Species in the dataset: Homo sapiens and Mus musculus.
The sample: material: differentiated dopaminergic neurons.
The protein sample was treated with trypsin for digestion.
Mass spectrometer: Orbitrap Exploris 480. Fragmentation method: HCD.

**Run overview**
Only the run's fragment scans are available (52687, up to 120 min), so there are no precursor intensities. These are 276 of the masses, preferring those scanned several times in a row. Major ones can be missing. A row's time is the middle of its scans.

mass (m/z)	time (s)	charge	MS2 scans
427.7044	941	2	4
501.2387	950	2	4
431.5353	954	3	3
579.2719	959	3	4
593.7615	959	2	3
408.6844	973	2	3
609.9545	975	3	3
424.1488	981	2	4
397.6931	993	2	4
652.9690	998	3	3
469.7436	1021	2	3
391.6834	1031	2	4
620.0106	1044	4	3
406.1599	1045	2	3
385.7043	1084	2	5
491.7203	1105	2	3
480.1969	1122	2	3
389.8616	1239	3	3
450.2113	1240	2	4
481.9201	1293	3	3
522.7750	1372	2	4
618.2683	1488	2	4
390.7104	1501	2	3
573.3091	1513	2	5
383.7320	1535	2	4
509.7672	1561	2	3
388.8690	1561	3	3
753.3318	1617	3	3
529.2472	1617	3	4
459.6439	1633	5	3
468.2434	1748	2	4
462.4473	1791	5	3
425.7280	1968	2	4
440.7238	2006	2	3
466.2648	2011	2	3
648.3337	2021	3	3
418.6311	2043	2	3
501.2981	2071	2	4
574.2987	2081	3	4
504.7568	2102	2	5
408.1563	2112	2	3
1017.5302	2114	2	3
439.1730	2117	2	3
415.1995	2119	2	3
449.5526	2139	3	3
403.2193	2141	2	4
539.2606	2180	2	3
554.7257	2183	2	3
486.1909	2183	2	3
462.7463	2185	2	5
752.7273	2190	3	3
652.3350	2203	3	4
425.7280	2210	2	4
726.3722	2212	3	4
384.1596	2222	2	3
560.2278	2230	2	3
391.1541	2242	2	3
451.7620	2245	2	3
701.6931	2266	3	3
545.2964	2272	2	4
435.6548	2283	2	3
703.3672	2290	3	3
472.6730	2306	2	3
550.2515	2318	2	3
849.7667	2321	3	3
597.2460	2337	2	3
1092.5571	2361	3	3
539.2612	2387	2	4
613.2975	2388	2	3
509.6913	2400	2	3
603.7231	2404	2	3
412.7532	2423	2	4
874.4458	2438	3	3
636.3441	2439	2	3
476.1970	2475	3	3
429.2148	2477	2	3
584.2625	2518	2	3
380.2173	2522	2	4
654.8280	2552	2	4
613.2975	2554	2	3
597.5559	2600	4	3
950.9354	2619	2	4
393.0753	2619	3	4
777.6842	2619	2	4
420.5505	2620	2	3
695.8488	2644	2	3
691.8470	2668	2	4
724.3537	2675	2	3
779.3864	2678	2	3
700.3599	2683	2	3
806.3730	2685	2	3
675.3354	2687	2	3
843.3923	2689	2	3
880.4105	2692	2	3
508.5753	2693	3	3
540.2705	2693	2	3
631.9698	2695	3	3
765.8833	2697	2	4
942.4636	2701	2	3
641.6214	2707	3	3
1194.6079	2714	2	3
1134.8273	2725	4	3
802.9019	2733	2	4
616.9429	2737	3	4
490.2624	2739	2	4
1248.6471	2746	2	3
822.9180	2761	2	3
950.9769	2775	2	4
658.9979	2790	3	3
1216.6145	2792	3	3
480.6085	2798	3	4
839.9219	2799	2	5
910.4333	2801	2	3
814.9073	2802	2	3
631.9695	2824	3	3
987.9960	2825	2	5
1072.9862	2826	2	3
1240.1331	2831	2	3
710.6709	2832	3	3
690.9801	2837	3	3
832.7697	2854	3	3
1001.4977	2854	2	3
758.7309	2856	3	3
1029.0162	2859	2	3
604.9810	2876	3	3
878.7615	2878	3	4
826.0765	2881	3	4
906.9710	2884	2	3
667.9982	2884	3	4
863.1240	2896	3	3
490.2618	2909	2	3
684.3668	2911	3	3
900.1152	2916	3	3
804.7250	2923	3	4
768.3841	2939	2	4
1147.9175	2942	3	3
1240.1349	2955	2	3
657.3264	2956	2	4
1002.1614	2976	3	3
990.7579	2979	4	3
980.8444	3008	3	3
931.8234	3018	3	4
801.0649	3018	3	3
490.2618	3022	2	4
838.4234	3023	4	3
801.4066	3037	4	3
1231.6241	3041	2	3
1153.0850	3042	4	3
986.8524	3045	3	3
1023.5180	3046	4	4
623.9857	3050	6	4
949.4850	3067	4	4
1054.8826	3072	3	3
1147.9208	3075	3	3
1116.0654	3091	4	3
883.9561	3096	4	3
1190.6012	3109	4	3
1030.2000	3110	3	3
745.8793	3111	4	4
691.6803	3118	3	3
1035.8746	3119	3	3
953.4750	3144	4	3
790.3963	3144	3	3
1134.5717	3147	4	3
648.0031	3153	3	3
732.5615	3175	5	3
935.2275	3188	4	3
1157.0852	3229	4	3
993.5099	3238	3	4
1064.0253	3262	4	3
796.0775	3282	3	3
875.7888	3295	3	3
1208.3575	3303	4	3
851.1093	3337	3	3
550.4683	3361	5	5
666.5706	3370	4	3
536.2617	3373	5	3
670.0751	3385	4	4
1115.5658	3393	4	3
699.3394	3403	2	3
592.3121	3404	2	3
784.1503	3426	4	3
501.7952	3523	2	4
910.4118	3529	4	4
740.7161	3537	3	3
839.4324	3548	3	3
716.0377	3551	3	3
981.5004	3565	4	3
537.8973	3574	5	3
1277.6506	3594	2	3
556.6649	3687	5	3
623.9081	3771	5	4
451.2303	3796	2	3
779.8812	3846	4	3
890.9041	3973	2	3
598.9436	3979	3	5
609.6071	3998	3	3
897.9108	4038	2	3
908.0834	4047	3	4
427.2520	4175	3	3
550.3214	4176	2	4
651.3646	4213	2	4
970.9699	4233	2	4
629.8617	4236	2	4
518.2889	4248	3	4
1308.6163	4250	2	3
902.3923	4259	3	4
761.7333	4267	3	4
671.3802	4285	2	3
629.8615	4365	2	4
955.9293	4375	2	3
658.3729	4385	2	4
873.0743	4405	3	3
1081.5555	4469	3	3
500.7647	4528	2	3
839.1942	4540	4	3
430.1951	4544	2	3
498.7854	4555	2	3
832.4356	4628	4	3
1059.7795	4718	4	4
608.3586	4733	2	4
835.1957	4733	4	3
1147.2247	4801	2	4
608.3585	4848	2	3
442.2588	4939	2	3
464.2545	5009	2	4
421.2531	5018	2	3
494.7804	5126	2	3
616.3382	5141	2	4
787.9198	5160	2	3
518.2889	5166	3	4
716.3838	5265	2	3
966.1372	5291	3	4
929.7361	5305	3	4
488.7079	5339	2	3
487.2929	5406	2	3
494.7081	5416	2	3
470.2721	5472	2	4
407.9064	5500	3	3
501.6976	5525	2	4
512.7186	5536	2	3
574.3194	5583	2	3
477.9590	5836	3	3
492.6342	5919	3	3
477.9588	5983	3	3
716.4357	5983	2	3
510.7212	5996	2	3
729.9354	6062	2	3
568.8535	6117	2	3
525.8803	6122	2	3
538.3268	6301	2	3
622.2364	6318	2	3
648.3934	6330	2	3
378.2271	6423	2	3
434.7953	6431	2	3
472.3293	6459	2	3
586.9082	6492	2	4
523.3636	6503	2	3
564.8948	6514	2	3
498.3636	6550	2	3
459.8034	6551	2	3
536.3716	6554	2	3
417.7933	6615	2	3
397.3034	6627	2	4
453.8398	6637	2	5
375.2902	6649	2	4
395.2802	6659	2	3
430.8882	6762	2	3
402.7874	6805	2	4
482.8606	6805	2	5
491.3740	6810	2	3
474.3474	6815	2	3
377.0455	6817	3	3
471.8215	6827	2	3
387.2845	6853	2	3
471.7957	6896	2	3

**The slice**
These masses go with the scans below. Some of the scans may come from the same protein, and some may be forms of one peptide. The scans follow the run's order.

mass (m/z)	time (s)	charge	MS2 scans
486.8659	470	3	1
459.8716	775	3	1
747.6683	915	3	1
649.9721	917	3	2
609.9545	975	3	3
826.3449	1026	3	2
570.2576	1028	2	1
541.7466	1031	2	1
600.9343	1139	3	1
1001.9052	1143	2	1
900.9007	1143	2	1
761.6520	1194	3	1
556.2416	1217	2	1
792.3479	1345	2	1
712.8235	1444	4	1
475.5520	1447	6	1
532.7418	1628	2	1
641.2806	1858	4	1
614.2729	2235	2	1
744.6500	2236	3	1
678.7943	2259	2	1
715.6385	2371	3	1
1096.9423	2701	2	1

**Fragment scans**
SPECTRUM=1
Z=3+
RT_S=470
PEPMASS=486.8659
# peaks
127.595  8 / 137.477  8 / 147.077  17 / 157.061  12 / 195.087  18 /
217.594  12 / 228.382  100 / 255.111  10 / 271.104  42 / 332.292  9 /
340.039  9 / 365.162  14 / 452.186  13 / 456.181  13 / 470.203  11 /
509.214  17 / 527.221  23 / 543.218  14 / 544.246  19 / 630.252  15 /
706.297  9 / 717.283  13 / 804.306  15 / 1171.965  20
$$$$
Annotated peaks: 271.104: y2, 456.181: y4, 543.218: y5, 630.252: y6, 717.283: y7, 804.306: y8, 195.087: b2, 470.203: b5, 527.221: b6, 365.162: b4-H2O, 452.186: b5-H2O, 509.214: b6-H2O, 255.111: b6-H2O²⁺
Likeliest peptide: HGSTSGQSSSSGQHD (99%)

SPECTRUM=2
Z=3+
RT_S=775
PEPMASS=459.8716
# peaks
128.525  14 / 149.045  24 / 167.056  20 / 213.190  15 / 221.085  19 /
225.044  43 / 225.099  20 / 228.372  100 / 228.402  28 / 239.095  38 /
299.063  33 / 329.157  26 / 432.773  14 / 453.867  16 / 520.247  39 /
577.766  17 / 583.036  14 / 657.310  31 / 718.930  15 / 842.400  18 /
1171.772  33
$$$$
Annotated peaks: 520.247: y6, 657.310: y7, 329.157: y7²⁺, 842.400: y9, 225.099: b2, 453.867: prec-H2O³⁺
Likeliest peptide: HSSSHGQHGSGSGR (90%)

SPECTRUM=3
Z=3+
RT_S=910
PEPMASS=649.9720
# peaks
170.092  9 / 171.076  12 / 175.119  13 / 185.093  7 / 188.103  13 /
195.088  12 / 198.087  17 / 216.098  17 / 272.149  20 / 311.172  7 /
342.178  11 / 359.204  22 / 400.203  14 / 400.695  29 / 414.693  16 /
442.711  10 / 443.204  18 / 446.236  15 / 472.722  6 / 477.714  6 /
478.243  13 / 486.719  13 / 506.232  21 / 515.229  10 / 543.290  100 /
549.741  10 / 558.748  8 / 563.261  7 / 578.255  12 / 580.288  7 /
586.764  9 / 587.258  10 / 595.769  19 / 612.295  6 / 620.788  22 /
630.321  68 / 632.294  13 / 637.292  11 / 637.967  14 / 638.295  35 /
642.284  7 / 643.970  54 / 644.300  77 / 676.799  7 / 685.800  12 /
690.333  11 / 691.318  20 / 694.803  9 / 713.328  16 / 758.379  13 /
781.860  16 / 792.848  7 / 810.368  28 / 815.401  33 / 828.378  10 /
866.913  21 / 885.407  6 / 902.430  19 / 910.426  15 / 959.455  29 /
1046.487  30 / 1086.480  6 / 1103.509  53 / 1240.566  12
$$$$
Annotated peaks: 175.119: y1, 359.204: y3, 446.236: y4, 543.290: y5, 272.149: y5²⁺, 630.321: y6, 758.379: y7, 815.401: y8, 959.455: y10, 1103.509: y12, 1240.566: y13, 620.788: y13²⁺, 713.328: y15²⁺, 781.860: y16²⁺, 810.368: y17²⁺, 866.913: y18²⁺, 910.426: y19²⁺, 216.098: b2, 580.288: b6, 902.430: b9, 595.769: b13²⁺, 342.178: y3-NH3, 1086.480: y12-NH3, 198.087: b2-H2O, 311.172: b3-H2O, 506.232: b5-NH3, 563.261: b6-NH3, 690.333: b7-H2O, 691.318: b7-NH3, 828.378: b8-NH3, 414.693: b8-NH3²⁺, 442.711: b9-H2O²⁺, 443.204: b9-NH3²⁺, 486.719: b10-NH3²⁺, 515.229: b11-NH3²⁺, 558.748: b12-NH3²⁺, 586.764: b13-H2O²⁺, 587.258: b13-NH3²⁺, 694.803: b15-NH3²⁺, 188.103: a2, 643.970: prec-H2O³⁺, 644.300: prec-NH3³⁺, 185.093: int SP, 195.088: int GH
Likeliest peptide: QSLGHGQHGSGSGQSPSPSR (99%)

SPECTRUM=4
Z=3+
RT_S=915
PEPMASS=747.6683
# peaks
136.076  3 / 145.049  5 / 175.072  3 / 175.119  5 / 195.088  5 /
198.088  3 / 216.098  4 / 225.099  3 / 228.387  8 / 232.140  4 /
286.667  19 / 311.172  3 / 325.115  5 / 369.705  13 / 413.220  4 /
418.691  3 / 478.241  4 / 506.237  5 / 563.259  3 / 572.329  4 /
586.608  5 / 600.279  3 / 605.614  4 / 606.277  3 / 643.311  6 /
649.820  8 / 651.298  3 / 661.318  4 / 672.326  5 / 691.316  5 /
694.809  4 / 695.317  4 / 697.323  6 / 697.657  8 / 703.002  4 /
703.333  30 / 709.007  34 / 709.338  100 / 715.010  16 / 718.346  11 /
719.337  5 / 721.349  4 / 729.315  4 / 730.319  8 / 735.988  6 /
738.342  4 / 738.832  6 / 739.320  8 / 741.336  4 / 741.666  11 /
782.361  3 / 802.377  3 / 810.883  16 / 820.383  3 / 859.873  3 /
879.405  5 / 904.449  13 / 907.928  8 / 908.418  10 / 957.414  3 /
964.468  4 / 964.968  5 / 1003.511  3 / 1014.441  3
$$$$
Against scan 3, the neutral mass is about 293.09 Da heavier. The peaks in common include scan 3's b2 and y1. Shifted by that mass, divided by the ion's charge: that scan's y4 to 739.320 (y6 here), y5²⁺ to 418.691 (y7²⁺ here), y15²⁺ to 859.873 (y17²⁺ here).
Annotated peaks: 175.119: y1, 232.140: y2, 572.329: y5, 286.667: y5²⁺, 739.320: y6, 418.691: y7²⁺, 859.873: y17²⁺, 216.098: b2, 369.705: y7-H3PO4²⁺, 413.220: y8-H3PO4²⁺, 649.820: y14-H3PO4²⁺, 718.346: y15-H3PO4²⁺, 810.883: y17-H3PO4²⁺, 907.928: y19-H3PO4²⁺, 964.468: y20-H3PO4²⁺, 198.088: b2-H2O, 311.172: b3-H2O, 506.237: b5-NH3, 563.259: b6-NH3, 691.316: b7-NH3, 715.010: prec-H3PO4³⁺, 741.666: prec-H2O³⁺, 964.968: y20-H3PO4²⁺ 13C
Likeliest peptide: QSLGHGQHGSGSGQSPS[Phospho]PSRGR (95%)

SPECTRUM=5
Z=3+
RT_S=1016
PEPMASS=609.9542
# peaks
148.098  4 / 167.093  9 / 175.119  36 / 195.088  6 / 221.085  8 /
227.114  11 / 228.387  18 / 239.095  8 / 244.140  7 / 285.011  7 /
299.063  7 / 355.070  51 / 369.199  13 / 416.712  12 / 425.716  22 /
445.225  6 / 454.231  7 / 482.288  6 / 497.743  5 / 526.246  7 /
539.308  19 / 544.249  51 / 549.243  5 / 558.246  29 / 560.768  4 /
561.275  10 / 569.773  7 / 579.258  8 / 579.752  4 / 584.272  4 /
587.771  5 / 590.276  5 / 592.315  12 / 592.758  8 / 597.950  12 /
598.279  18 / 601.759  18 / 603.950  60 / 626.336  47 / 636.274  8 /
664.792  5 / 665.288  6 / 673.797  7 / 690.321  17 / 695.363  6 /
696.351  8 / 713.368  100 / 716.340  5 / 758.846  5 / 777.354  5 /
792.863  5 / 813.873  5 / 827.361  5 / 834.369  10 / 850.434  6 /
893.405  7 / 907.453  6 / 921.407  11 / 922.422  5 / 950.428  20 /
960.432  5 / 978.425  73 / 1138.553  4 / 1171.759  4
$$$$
Annotated peaks: 175.119: y1, 369.199: y3, 482.288: y4, 539.308: y5, 626.336: y6, 713.368: y7, 850.434: y8, 425.716: y8²⁺, 907.453: y9, 454.231: y9²⁺, 497.743: y10²⁺, 526.246: y11²⁺, 1138.553: y12, 569.773: y12²⁺, 792.863: y16²⁺, 244.140: b2, 561.275: b5, 690.321: b6, 777.354: b7, 834.369: b8, 921.407: b9, 978.425: b10, 558.246: b11²⁺, 601.759: b12²⁺, 673.797: b14²⁺, 758.846: b16²⁺, 827.361: b17²⁺, 695.363: y7-H2O, 696.351: y7-NH3, 416.712: y8-H2O²⁺, 445.225: y9-H2O²⁺, 560.768: y12-H2O²⁺, 227.114: b2-NH3, 544.249: b5-NH3, 960.432: b10-H2O, 549.243: b11-H2O²⁺, 592.758: b12-H2O²⁺, 636.274: b13-H2O²⁺, 664.792: b14-H2O²⁺, 665.288: b14-NH3²⁺, 950.428: a10, 603.950: prec-H2O³⁺, 167.093: int GH-CO, 195.088: int GH
Likeliest peptide: SRGPYESGSGHSSGLGHR (99%)

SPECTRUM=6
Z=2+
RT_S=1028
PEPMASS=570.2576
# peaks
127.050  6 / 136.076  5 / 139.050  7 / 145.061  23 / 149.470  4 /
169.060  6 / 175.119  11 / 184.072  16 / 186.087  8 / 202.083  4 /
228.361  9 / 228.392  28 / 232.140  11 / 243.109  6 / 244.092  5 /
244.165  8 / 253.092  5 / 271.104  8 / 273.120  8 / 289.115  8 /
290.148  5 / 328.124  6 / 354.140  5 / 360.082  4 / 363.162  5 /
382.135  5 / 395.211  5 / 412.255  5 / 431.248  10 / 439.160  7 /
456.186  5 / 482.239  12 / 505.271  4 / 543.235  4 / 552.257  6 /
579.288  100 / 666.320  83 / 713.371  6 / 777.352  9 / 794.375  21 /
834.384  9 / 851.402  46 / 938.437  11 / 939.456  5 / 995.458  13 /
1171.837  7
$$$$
Annotated peaks: 175.119: y1, 232.140: y2, 395.211: y3, 482.239: y4, 579.288: y5, 666.320: y6, 794.375: y7, 851.402: y8, 938.437: y9, 995.458: y10, 145.061: b2, 202.083: b3, 289.115: b4, 777.352: y7-NH3, 834.384: y8-NH3, 127.050: b2-H2O, 184.072: b3-H2O, 271.104: b4-H2O, 328.124: b5-H2O, 456.186: b6-H2O, 186.087: int GQ, 273.120: int SGQ, 136.076: imm Y
Likeliest peptide: GSGSGQSPSYGR (99%)

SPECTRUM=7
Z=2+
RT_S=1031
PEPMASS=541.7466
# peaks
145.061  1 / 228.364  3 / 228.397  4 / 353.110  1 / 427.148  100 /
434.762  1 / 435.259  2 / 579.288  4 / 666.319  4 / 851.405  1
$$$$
Compared with scan 6, this peptide measures about 57.02 Da lighter. Shared peaks include scan 6's y5, y6 and y8. Moved by the same mass: that scan's b3 to 145.061 (b2 here).
Annotated peaks: 579.288: y5, 666.319: y6, 851.405: y8, 145.061: b2
Likeliest peptide: SGSGQSPSYGR (90%)

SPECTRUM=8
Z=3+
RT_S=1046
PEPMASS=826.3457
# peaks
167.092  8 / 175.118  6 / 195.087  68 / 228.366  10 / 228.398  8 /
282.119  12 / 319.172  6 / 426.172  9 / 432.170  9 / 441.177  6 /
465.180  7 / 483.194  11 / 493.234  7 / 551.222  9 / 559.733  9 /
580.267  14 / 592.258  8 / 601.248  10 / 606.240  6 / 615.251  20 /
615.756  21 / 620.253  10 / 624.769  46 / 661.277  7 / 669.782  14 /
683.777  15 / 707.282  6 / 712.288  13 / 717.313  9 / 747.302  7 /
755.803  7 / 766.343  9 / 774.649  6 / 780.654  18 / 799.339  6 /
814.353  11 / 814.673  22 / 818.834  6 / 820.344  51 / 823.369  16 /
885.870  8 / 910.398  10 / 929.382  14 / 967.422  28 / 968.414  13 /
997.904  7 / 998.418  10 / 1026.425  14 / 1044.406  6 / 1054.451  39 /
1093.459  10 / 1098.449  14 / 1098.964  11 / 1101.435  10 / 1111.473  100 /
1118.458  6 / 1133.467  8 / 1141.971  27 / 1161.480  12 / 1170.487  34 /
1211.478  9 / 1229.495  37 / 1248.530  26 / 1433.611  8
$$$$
Annotated peaks: 175.118: y1, 319.172: y3, 493.234: y5, 580.267: y6, 766.343: y7, 823.369: y8, 910.398: y9, 967.422: y10, 1054.451: y11, 1111.473: y12, 1248.530: y13, 624.769: y13²⁺, 1433.611: y15, 717.313: y15²⁺, 885.870: y18²⁺, 929.382: y19²⁺, 1026.425: y21²⁺, 1098.449: y23²⁺, 1141.971: y24²⁺, 1170.487: y25²⁺, 780.654: y25³⁺, 195.087: b2, 282.119: b3, 426.172: b5, 483.194: b6, 620.253: b7, 707.282: b8, 441.177: b10²⁺, 1044.406: b11, 1101.435: b12, 551.222: b12²⁺, 1229.495: b13, 615.251: b13²⁺, 683.777: b14²⁺, 712.288: b15²⁺, 755.803: b16²⁺, 1093.459: y12-H2O, 1133.467: y24-NH3²⁺, 1161.480: y25-H2O²⁺, 465.180: b6-H2O, 432.170: b10-H2O²⁺, 1211.478: b13-H2O, 606.240: b13-H2O²⁺, 818.834: b18-H2O²⁺, 167.092: a2, 592.258: a7, 820.344: prec-H2O³⁺, 615.756: b13²⁺ 13C
Likeliest peptide: HGSGSGHSSSYGQHGSGSGWSSSSGR (99%)

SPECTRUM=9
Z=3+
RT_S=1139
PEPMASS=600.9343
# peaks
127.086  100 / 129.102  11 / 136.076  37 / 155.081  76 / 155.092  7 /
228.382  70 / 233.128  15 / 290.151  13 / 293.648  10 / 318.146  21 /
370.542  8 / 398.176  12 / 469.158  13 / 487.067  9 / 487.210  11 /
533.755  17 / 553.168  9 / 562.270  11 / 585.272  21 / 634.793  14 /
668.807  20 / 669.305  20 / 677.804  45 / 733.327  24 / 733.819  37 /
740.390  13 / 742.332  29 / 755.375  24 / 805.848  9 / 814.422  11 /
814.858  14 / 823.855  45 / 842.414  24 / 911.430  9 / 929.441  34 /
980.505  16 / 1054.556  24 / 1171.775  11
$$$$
Annotated peaks: 585.272: y5, 755.375: y7, 842.414: y8, 929.441: y9, 533.755: y10²⁺, 562.270: y11²⁺, 677.804: y14²⁺, 742.332: y15²⁺, 823.855: y16²⁺, 155.081: b2, 318.146: b3, 911.430: y9-H2O, 668.807: y14-H2O²⁺, 669.305: y14-NH3²⁺, 733.327: y15-H2O²⁺, 733.819: y15-NH3²⁺, 814.858: y16-H2O²⁺, 127.086: a2, 290.151: a3, 136.076: imm Y
Likeliest peptide: GPYESGSGHSSGLGHRES (99%)

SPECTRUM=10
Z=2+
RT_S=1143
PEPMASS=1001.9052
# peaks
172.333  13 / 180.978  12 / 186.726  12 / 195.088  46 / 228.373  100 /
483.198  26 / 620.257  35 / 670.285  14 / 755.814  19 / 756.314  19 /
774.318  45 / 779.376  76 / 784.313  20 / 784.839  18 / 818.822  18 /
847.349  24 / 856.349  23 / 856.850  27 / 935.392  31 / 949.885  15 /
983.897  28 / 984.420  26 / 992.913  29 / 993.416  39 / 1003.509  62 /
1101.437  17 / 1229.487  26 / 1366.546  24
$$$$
Against scan 8, the neutral mass is about 474.22 Da lighter. Recurring here: scan 8's b2, b6, b7, b12, b13 and b16²⁺. Shifted by that mass: scan 8's y13 to 774.318 (y8 here).
Annotated peaks: 774.318: y8, 195.088: b2, 483.198: b6, 620.257: b7, 1101.437: b12, 1229.487: b13, 1366.546: b14, 755.814: b16²⁺, 784.313: b17²⁺, 856.349: b19²⁺, 756.314: y8-H2O, 818.822: b18-H2O²⁺, 847.349: b19-H2O²⁺, 992.913: prec-H2O²⁺, 856.850: b19²⁺ 13C, 993.416: prec-H2O²⁺ 13C
Likeliest peptide: HGSGSGHSSSYGQHGSGSGWS (90%)

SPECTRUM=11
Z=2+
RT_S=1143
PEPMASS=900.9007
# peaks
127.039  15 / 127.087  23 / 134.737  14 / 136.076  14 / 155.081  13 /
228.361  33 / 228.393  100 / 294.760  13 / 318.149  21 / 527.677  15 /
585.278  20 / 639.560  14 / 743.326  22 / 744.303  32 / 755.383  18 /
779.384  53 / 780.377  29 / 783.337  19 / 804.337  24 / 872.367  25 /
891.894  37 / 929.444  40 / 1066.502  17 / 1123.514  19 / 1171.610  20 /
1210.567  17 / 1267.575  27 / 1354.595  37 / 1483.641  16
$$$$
The same neutral mass as scan 9, in a different charge state and at about the same time. Recurring here: scan 9's b2, b3, y5, y7 and y9.
Annotated peaks: 585.278: y5, 755.383: y7, 929.444: y9, 1066.502: y10, 1123.514: y11, 1210.567: y12, 1267.575: y13, 1354.595: y14, 1483.641: y15, 155.081: b2, 318.149: b3, 872.367: b9, 127.087: a2, 891.894: prec-H2O²⁺, 136.076: imm Y
Likeliest peptide: GPYESGSGHSSGLGHRES (99%)

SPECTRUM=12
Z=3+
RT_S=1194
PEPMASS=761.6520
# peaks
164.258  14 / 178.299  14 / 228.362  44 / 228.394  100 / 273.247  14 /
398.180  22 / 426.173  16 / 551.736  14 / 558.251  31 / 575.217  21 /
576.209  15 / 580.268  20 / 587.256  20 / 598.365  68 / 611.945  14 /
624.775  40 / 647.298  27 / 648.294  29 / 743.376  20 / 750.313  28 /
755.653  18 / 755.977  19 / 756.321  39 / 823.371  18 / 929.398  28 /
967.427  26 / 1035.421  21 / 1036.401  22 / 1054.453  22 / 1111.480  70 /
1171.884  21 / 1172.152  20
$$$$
Against scan 8, the neutral mass is about 194.08 Da lighter. Shared peaks include that scan's y6, y8, y10, y11, y12, y13²⁺ and y19²⁺. Shifted by that mass: scan 8's b7 to 426.173 (b5 here), b13 to 1035.421 (b11 here).
Annotated peaks: 580.268: y6, 823.371: y8, 967.427: y10, 1054.453: y11, 1111.480: y12, 624.775: y13²⁺, 929.398: y19²⁺, 426.173: b5, 1035.421: b11, 750.313: b17-H2O²⁺, 398.180: a5, 755.653: prec-H2O³⁺, 755.977: prec-NH3³⁺
Likeliest peptide: SGSGHSSSYGQHGSGSGWSSSSGR (90%)

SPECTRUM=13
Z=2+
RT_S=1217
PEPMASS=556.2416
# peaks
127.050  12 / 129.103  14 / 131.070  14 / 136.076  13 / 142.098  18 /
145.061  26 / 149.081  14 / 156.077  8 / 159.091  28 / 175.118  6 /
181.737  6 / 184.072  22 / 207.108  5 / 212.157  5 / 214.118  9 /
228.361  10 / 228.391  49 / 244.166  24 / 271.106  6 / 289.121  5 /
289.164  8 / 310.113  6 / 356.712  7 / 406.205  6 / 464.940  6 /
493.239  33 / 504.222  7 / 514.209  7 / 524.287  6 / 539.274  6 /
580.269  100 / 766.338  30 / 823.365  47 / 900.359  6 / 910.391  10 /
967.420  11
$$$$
Against scan 12, the neutral mass is about 1171.47 Da lighter. Shared peaks include scan 12's y6, y8 and y10.
Annotated peaks: 175.118: y1, 406.205: y4, 493.239: y5, 580.269: y6, 766.338: y7, 823.365: y8, 910.391: y9, 967.420: y10, 145.061: b2, 127.050: b2-H2O, 184.072: b3-H2O, 271.106: b4-H2O, 514.209: b6-H2O, 159.091: imm W
Likeliest peptide: GSGSGWSSSSGR (99%)

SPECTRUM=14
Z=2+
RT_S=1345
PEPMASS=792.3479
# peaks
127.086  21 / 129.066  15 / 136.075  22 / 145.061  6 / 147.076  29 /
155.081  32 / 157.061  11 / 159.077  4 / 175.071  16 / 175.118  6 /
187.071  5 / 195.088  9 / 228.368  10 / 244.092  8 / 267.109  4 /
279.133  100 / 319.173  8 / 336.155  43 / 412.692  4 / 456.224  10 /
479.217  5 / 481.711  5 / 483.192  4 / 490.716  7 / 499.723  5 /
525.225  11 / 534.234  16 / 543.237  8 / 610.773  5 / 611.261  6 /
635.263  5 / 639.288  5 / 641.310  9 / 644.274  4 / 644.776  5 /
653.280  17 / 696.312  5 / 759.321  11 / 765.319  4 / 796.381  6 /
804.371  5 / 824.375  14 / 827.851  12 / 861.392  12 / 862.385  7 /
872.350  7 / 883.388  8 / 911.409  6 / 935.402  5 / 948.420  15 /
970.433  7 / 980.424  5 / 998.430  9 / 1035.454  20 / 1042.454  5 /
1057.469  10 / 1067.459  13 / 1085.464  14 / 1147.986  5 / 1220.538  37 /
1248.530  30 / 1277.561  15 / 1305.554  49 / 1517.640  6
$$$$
Annotated peaks: 279.133: y2, 336.155: y3, 639.288: b7, 696.312: b8, 824.375: b9, 412.692: b9²⁺, 911.409: b10, 998.430: b11, 499.723: b11²⁺, 1085.464: b12, 543.237: b12²⁺, 1248.530: b13, 1305.554: b14, 653.280: b14²⁺, 980.424: b11-H2O, 490.716: b11-H2O²⁺, 1067.459: b12-H2O, 534.234: b12-H2O²⁺, 644.274: b14-H2O²⁺, 644.776: b14-NH3²⁺, 796.381: a9, 1057.469: a12, 1220.538: a13, 1277.561: a14, 127.086: int GP-CO, 145.061: int GS, 147.076: int SS-CO, 155.081: int GP, 157.061: int SS-H2O, 175.071: int SS, 195.088: int HG, 136.075: imm Y
Likeliest peptide: GRHGSGSGQSSSYGPY (99%)

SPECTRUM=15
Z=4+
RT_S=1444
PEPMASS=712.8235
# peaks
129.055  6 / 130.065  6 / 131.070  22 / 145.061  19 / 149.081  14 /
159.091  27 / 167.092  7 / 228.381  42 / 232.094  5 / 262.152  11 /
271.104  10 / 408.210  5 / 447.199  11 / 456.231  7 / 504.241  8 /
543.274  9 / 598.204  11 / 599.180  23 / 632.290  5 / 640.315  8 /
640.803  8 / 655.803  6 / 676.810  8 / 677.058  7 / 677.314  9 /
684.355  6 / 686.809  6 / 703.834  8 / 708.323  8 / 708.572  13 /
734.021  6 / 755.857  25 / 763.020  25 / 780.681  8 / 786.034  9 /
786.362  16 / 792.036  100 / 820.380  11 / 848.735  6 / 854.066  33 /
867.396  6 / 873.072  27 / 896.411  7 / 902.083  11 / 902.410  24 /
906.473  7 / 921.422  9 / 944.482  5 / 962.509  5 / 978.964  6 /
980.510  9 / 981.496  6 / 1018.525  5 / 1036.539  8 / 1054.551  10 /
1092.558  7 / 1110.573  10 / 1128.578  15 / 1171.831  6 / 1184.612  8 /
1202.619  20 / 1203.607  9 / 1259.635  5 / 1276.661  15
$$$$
Annotated peaks: 262.152: y2, 684.355: y5, 543.274: y10²⁺, 408.210: y11³⁺, 640.315: y12²⁺, 456.231: y13³⁺, 755.857: y15²⁺, 504.241: y15³⁺, 820.380: y16²⁺, 978.964: y19²⁺, 734.021: y21³⁺, 763.020: y22³⁺, 792.036: y23³⁺, 854.066: y24³⁺, 873.072: y25³⁺, 902.083: y26³⁺, 676.810: y26⁴⁺, 145.061: b2, 232.094: b3, 980.510: y9-H2O, 981.496: y9-NH3, 703.834: y14-NH3²⁺, 271.104: b4-H2O, 708.323: prec-H2O⁴⁺, 708.572: prec-NH3⁴⁺, 159.091: imm W, 677.058: y26⁴⁺ 13C, 677.314: y26⁴⁺ 13C2, 902.410: y26³⁺ 13C
Likeliest peptide: SGSGWSSSRGPYESGSGHSSGLGHRESR (99%)

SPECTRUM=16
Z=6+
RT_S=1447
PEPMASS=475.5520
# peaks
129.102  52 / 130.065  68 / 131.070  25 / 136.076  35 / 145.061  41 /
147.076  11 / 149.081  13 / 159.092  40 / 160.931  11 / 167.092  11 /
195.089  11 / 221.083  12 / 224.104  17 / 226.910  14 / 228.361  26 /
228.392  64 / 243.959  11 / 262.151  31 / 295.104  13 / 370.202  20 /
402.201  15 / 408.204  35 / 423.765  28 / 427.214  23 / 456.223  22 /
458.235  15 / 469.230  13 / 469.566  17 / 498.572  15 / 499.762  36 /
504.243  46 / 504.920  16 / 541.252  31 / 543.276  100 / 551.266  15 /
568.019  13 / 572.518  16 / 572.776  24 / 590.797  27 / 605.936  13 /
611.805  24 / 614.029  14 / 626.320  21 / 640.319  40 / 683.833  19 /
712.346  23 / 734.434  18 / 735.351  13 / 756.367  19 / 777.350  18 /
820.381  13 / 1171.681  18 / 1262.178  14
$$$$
The same neutral mass as scan 15, at another charge and at about the same time. The peaks in common include scan 15's b2, y2, y10²⁺, y11³⁺, y12²⁺, y13³⁺, y15³⁺ and y16²⁺.
Annotated peaks: 262.151: y2, 499.762: y9²⁺, 543.276: y10²⁺, 611.805: y11²⁺, 408.204: y11³⁺, 640.319: y12²⁺, 427.214: y12³⁺, 683.833: y13²⁺, 456.223: y13³⁺, 712.346: y14²⁺, 504.243: y15³⁺, 820.381: y16²⁺, 145.061: b2, 167.092: int GH-CO, 195.089: int GH, 136.076: imm Y, 159.092: imm W
Likeliest peptide: SGSGWSSSRGPYESGSGHSSGLGHRESR (90%)

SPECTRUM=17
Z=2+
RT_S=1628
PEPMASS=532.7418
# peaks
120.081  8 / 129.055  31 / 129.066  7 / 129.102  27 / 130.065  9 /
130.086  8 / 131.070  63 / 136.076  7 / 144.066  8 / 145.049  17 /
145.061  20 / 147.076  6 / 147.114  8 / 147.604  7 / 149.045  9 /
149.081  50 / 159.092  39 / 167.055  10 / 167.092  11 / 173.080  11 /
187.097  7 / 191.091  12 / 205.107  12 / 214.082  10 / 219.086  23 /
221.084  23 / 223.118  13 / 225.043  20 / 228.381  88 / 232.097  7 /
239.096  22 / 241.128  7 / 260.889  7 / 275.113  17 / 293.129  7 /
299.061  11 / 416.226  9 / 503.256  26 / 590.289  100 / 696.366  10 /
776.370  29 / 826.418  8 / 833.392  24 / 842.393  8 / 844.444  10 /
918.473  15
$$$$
Annotated peaks: 416.226: y4, 503.256: y5, 590.289: y6, 776.370: y7, 833.392: y8, 145.061: b2, 232.097: b3, 214.082: b3-H2O, 159.092: imm W
Likeliest peptide: SGSGWSSSRGP (99%)

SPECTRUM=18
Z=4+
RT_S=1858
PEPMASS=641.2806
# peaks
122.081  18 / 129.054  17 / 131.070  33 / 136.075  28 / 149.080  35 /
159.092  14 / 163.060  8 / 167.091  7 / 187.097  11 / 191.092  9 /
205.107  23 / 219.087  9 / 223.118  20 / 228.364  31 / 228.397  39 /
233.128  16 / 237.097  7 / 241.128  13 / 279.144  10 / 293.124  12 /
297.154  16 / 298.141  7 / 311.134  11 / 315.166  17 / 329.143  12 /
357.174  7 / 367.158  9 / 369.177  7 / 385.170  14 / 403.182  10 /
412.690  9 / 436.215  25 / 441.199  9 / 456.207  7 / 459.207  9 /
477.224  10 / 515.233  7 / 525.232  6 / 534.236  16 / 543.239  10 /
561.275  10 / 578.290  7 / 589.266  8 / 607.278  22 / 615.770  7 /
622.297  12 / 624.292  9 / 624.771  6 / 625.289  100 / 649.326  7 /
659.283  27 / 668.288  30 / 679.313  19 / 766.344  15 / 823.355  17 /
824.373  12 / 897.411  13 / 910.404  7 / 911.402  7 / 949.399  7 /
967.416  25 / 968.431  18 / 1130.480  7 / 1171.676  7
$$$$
Annotated peaks: 436.215: y4, 622.297: y5, 679.313: y6, 766.344: y7, 823.355: y8, 910.404: y9, 967.416: y10, 1130.480: y11, 824.373: b9, 412.690: b9²⁺, 911.402: b10, 456.207: b10²⁺, 543.239: b12²⁺, 624.771: b13²⁺, 668.288: b14²⁺, 403.182: y8-H2O²⁺, 949.399: y10-H2O, 167.091: b3-H2O²⁺, 477.224: b5-H2O, 534.236: b12-H2O²⁺, 615.770: b13-H2O²⁺, 659.283: b14-H2O²⁺, 136.075: imm Y, 159.092: imm W
Likeliest peptide: GRHGSGSGQSSSYSPYGSGSGWSSSR (99%)

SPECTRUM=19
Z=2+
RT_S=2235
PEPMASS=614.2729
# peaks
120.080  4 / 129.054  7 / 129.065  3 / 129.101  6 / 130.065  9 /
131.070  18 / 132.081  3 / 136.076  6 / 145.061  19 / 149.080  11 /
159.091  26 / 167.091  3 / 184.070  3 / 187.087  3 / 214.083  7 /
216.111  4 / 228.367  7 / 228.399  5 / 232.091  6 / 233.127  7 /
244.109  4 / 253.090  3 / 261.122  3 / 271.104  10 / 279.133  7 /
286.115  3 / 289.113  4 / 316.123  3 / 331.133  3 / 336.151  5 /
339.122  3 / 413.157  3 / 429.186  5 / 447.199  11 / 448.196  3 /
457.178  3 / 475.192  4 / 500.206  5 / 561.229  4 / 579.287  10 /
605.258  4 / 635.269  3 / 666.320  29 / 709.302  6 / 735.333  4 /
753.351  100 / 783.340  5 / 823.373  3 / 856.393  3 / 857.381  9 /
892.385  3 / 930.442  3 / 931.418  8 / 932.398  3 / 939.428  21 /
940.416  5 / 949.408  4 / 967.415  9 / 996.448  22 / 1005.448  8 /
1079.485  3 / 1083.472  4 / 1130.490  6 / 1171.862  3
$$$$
Relative to scan 17, this peptide measures about 163.06 Da heavier. Recurring here: scan 17's b2 and b3. Moved by the same mass: that scan's y4 to 579.287 (y5 here), y5 to 666.320 (y6 here), y6 to 753.351 (y7 here), y7 to 939.428 (y8 here), y8 to 996.448 (y9 here).
Annotated peaks: 279.133: y2, 336.151: y3, 579.287: y5, 666.320: y6, 753.351: y7, 939.428: y8, 996.448: y9, 1083.472: y10, 145.061: b2, 232.091: b3, 289.113: b4, 475.192: b5, 892.385: b9, 949.408: b10, 261.122: y2-H2O, 735.333: y7-H2O, 214.083: b3-H2O, 271.104: b4-H2O, 457.178: b5-H2O, 447.199: a5, 605.258: prec-H2O²⁺, 216.111: int GW-CO, 244.109: int GW, 136.076: imm Y, 159.091: imm W
Likeliest peptide: SGSGWSSSRGPY (99%)

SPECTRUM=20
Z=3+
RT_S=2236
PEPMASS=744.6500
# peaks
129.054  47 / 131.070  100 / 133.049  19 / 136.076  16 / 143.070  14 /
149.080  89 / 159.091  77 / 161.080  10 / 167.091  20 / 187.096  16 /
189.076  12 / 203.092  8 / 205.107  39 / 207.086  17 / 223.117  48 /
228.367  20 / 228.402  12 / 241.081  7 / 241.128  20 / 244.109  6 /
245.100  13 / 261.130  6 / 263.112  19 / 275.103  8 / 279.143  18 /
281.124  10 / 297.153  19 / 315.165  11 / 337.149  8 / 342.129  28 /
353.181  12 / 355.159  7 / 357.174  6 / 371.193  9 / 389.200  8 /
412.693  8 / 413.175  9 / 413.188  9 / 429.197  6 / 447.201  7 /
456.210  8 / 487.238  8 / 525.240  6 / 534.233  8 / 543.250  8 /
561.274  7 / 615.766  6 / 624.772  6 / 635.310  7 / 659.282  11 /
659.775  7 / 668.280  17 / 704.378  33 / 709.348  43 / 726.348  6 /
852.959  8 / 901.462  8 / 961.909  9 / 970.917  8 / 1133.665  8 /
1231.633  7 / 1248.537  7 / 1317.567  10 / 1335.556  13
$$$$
Against scan 18, this peptide measures about 330.17 Da lighter. Shared peaks include that scan's b9²⁺, b10²⁺, b12²⁺, b13²⁺ and b14²⁺.
Annotated peaks: 412.693: b9²⁺, 456.210: b10²⁺, 543.250: b12²⁺, 1248.537: b13, 624.772: b13²⁺, 1335.556: b14, 668.280: b14²⁺, 970.917: b21²⁺, 167.091: b3-H2O²⁺, 447.201: b10-H2O²⁺, 534.233: b12-H2O²⁺, 615.766: b13-H2O²⁺, 1317.567: b14-H2O, 659.282: b14-H2O²⁺, 659.775: b14-NH3²⁺, 961.909: b21-H2O²⁺, 136.076: imm Y, 159.091: imm W
Likeliest peptide: GRHGSGSGQSSSYSPYGSGSGWS (70%); else other (30%)

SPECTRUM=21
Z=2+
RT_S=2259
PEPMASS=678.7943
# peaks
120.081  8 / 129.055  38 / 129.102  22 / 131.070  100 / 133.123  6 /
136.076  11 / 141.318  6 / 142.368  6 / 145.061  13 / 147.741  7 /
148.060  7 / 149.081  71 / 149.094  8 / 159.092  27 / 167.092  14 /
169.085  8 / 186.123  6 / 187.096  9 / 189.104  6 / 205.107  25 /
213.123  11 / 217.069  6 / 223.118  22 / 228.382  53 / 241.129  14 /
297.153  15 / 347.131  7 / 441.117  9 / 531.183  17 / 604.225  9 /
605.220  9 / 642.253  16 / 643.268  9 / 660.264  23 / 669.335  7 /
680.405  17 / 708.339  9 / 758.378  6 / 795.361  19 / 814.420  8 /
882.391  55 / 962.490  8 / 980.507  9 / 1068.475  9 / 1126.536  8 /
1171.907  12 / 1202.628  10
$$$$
Against scan 19, the neutral mass is about 129.04 Da heavier. The peaks in common include that scan's b2. Shifted by that mass: that scan's y5 to 708.339 (y6 here), y6 to 795.361 (y7 here), y7 to 882.391 (y8 here), y8 to 1068.475 (y9 here).
Annotated peaks: 148.060: y1, 708.339: y6, 795.361: y7, 882.391: y8, 1068.475: y9, 145.061: b2, 136.076: imm Y, 159.092: imm W
Likeliest peptide: SGSGWSSSRGPYE (99%)

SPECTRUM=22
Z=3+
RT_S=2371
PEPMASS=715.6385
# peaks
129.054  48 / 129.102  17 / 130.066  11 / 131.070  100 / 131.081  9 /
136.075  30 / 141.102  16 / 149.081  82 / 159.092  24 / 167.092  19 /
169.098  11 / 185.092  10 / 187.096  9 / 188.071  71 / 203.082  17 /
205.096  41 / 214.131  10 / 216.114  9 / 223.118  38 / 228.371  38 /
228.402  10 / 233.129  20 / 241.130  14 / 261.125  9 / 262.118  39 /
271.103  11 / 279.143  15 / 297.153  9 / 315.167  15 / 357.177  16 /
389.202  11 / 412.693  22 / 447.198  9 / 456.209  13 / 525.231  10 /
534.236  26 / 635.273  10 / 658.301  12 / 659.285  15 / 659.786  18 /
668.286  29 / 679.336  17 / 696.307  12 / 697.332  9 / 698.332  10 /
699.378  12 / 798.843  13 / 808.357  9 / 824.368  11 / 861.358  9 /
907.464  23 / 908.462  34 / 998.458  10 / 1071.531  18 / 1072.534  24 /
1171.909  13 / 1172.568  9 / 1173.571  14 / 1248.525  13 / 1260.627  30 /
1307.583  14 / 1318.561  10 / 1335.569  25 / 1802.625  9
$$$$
Compared with scan 18, this peptide measures about 417.20 Da lighter. Shared peaks include scan 18's b9, b9²⁺, b10²⁺ and b14²⁺. Shifted by that mass: that scan's y5 to 205.096 (y1 here), y6 to 262.118 (y2 here).
Annotated peaks: 205.096: y1, 262.118: y2, 214.131: b2, 696.307: b8, 824.368: b9, 412.693: b9²⁺, 456.209: b10²⁺, 998.458: b11, 1248.525: b13, 1335.569: b14, 668.286: b14²⁺, 167.092: b3-H2O²⁺, 447.198: b10-H2O²⁺, 534.236: b12-H2O²⁺, 1318.561: b14-NH3, 659.285: b14-H2O²⁺, 659.786: b14-NH3²⁺, 861.358: b18-H2O²⁺, 136.075: imm Y, 159.092: imm W
Likeliest peptide: GRHGSGSGQSSSYSPYGSGSGW (90%)

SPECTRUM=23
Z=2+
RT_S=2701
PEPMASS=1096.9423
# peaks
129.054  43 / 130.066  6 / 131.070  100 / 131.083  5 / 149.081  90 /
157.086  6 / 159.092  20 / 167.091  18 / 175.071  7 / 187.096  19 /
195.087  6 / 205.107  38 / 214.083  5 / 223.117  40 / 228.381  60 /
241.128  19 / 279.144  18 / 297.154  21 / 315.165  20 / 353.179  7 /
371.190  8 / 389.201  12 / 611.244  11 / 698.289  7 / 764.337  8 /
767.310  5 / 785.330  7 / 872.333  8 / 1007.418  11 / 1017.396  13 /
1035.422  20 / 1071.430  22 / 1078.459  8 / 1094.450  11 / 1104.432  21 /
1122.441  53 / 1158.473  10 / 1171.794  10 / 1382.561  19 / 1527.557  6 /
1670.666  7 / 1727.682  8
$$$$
Annotated peaks: 1071.430: y11, 1158.473: y12, 195.087: b2, 611.244: b7, 698.289: b8, 785.330: b9, 872.333: b10, 1035.422: b11, 1122.441: b12, 1382.561: b14, 1670.666: b18, 1727.682: b19, 175.071: y2-H2O, 767.310: b9-H2O, 1017.396: b11-H2O, 1104.432: b12-H2O, 167.091: a2, 1007.418: a11, 1094.450: a12, 159.092: imm W
Likeliest peptide: HGSGSGQSSSYSPYGSGSGWSSS (90%)

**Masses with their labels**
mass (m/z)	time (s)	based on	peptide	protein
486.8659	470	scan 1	HGSTSGQSSSSGQHD	HRNR, a contaminant
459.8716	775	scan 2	HSSSHGQHGSGSGR	HRNR, a contaminant
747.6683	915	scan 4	QSLGHGQHGSGSGQSPS[Phospho]PSRGR	HRNR, a contaminant
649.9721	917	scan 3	QSLGHGQHGSGSGQSPSPSR	HRNR, a contaminant
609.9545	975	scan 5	SRGPYESGSGHSSGLGHR	HRNR, a contaminant
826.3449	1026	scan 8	HGSGSGHSSSYGQHGSGSGWSSSSGR	HRNR, a contaminant
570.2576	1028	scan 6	GSGSGQSPSYGR	HRNR, a contaminant
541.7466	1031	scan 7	SGSGQSPSYGR	HRNR, a contaminant
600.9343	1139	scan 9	GPYESGSGHSSGLGHRES	HRNR, a contaminant
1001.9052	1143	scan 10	HGSGSGHSSSYGQHGSGSGWS	HRNR, a contaminant
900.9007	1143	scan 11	GPYESGSGHSSGLGHRES	HRNR, a contaminant
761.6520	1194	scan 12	SGSGHSSSYGQHGSGSGWSSSSGR	HRNR, a contaminant
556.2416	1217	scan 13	GSGSGWSSSSGR	HRNR, a contaminant
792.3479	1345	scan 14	GRHGSGSGQSSSYGPY	HRNR, a contaminant
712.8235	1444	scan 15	SGSGWSSSRGPYESGSGHSSGLGHRESR	HRNR, a contaminant
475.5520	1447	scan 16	SGSGWSSSRGPYESGSGHSSGLGHRESR	HRNR, a contaminant
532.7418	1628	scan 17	SGSGWSSSRGP	HRNR, a contaminant
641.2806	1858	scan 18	GRHGSGSGQSSSYSPYGSGSGWSSSR	HRNR, a contaminant
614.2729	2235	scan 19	SGSGWSSSRGPY	HRNR, a contaminant
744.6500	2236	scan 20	GRHGSGSGQSSSYSPYGSGSGWS (uncertain)	HRNR, a contaminant, if the peptide is right
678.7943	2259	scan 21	SGSGWSSSRGPYE	HRNR, a contaminant
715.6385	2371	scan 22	GRHGSGSGQSSSYSPYGSGSGW	HRNR, a contaminant
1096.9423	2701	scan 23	HGSGSGQSSSYSPYGSGSGWSSS	HRNR, a contaminant

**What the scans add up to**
- Scans 1, 2, 3, 4, 5, 6, 7, 8, 9, 10, 11, 12, 13, 14, 15, 16, 17, 18, 19, 21, 22 and 23: 20 peptides of Hornerin (HRNR, Q86YZ3), a common contaminant. These scans cover residues 844-858, 897-908, 992-1027, 1029-1056, 1254-1267, 1365-1390 and 1482-1507 of its 2850 residues. Scan 20 may belong here too.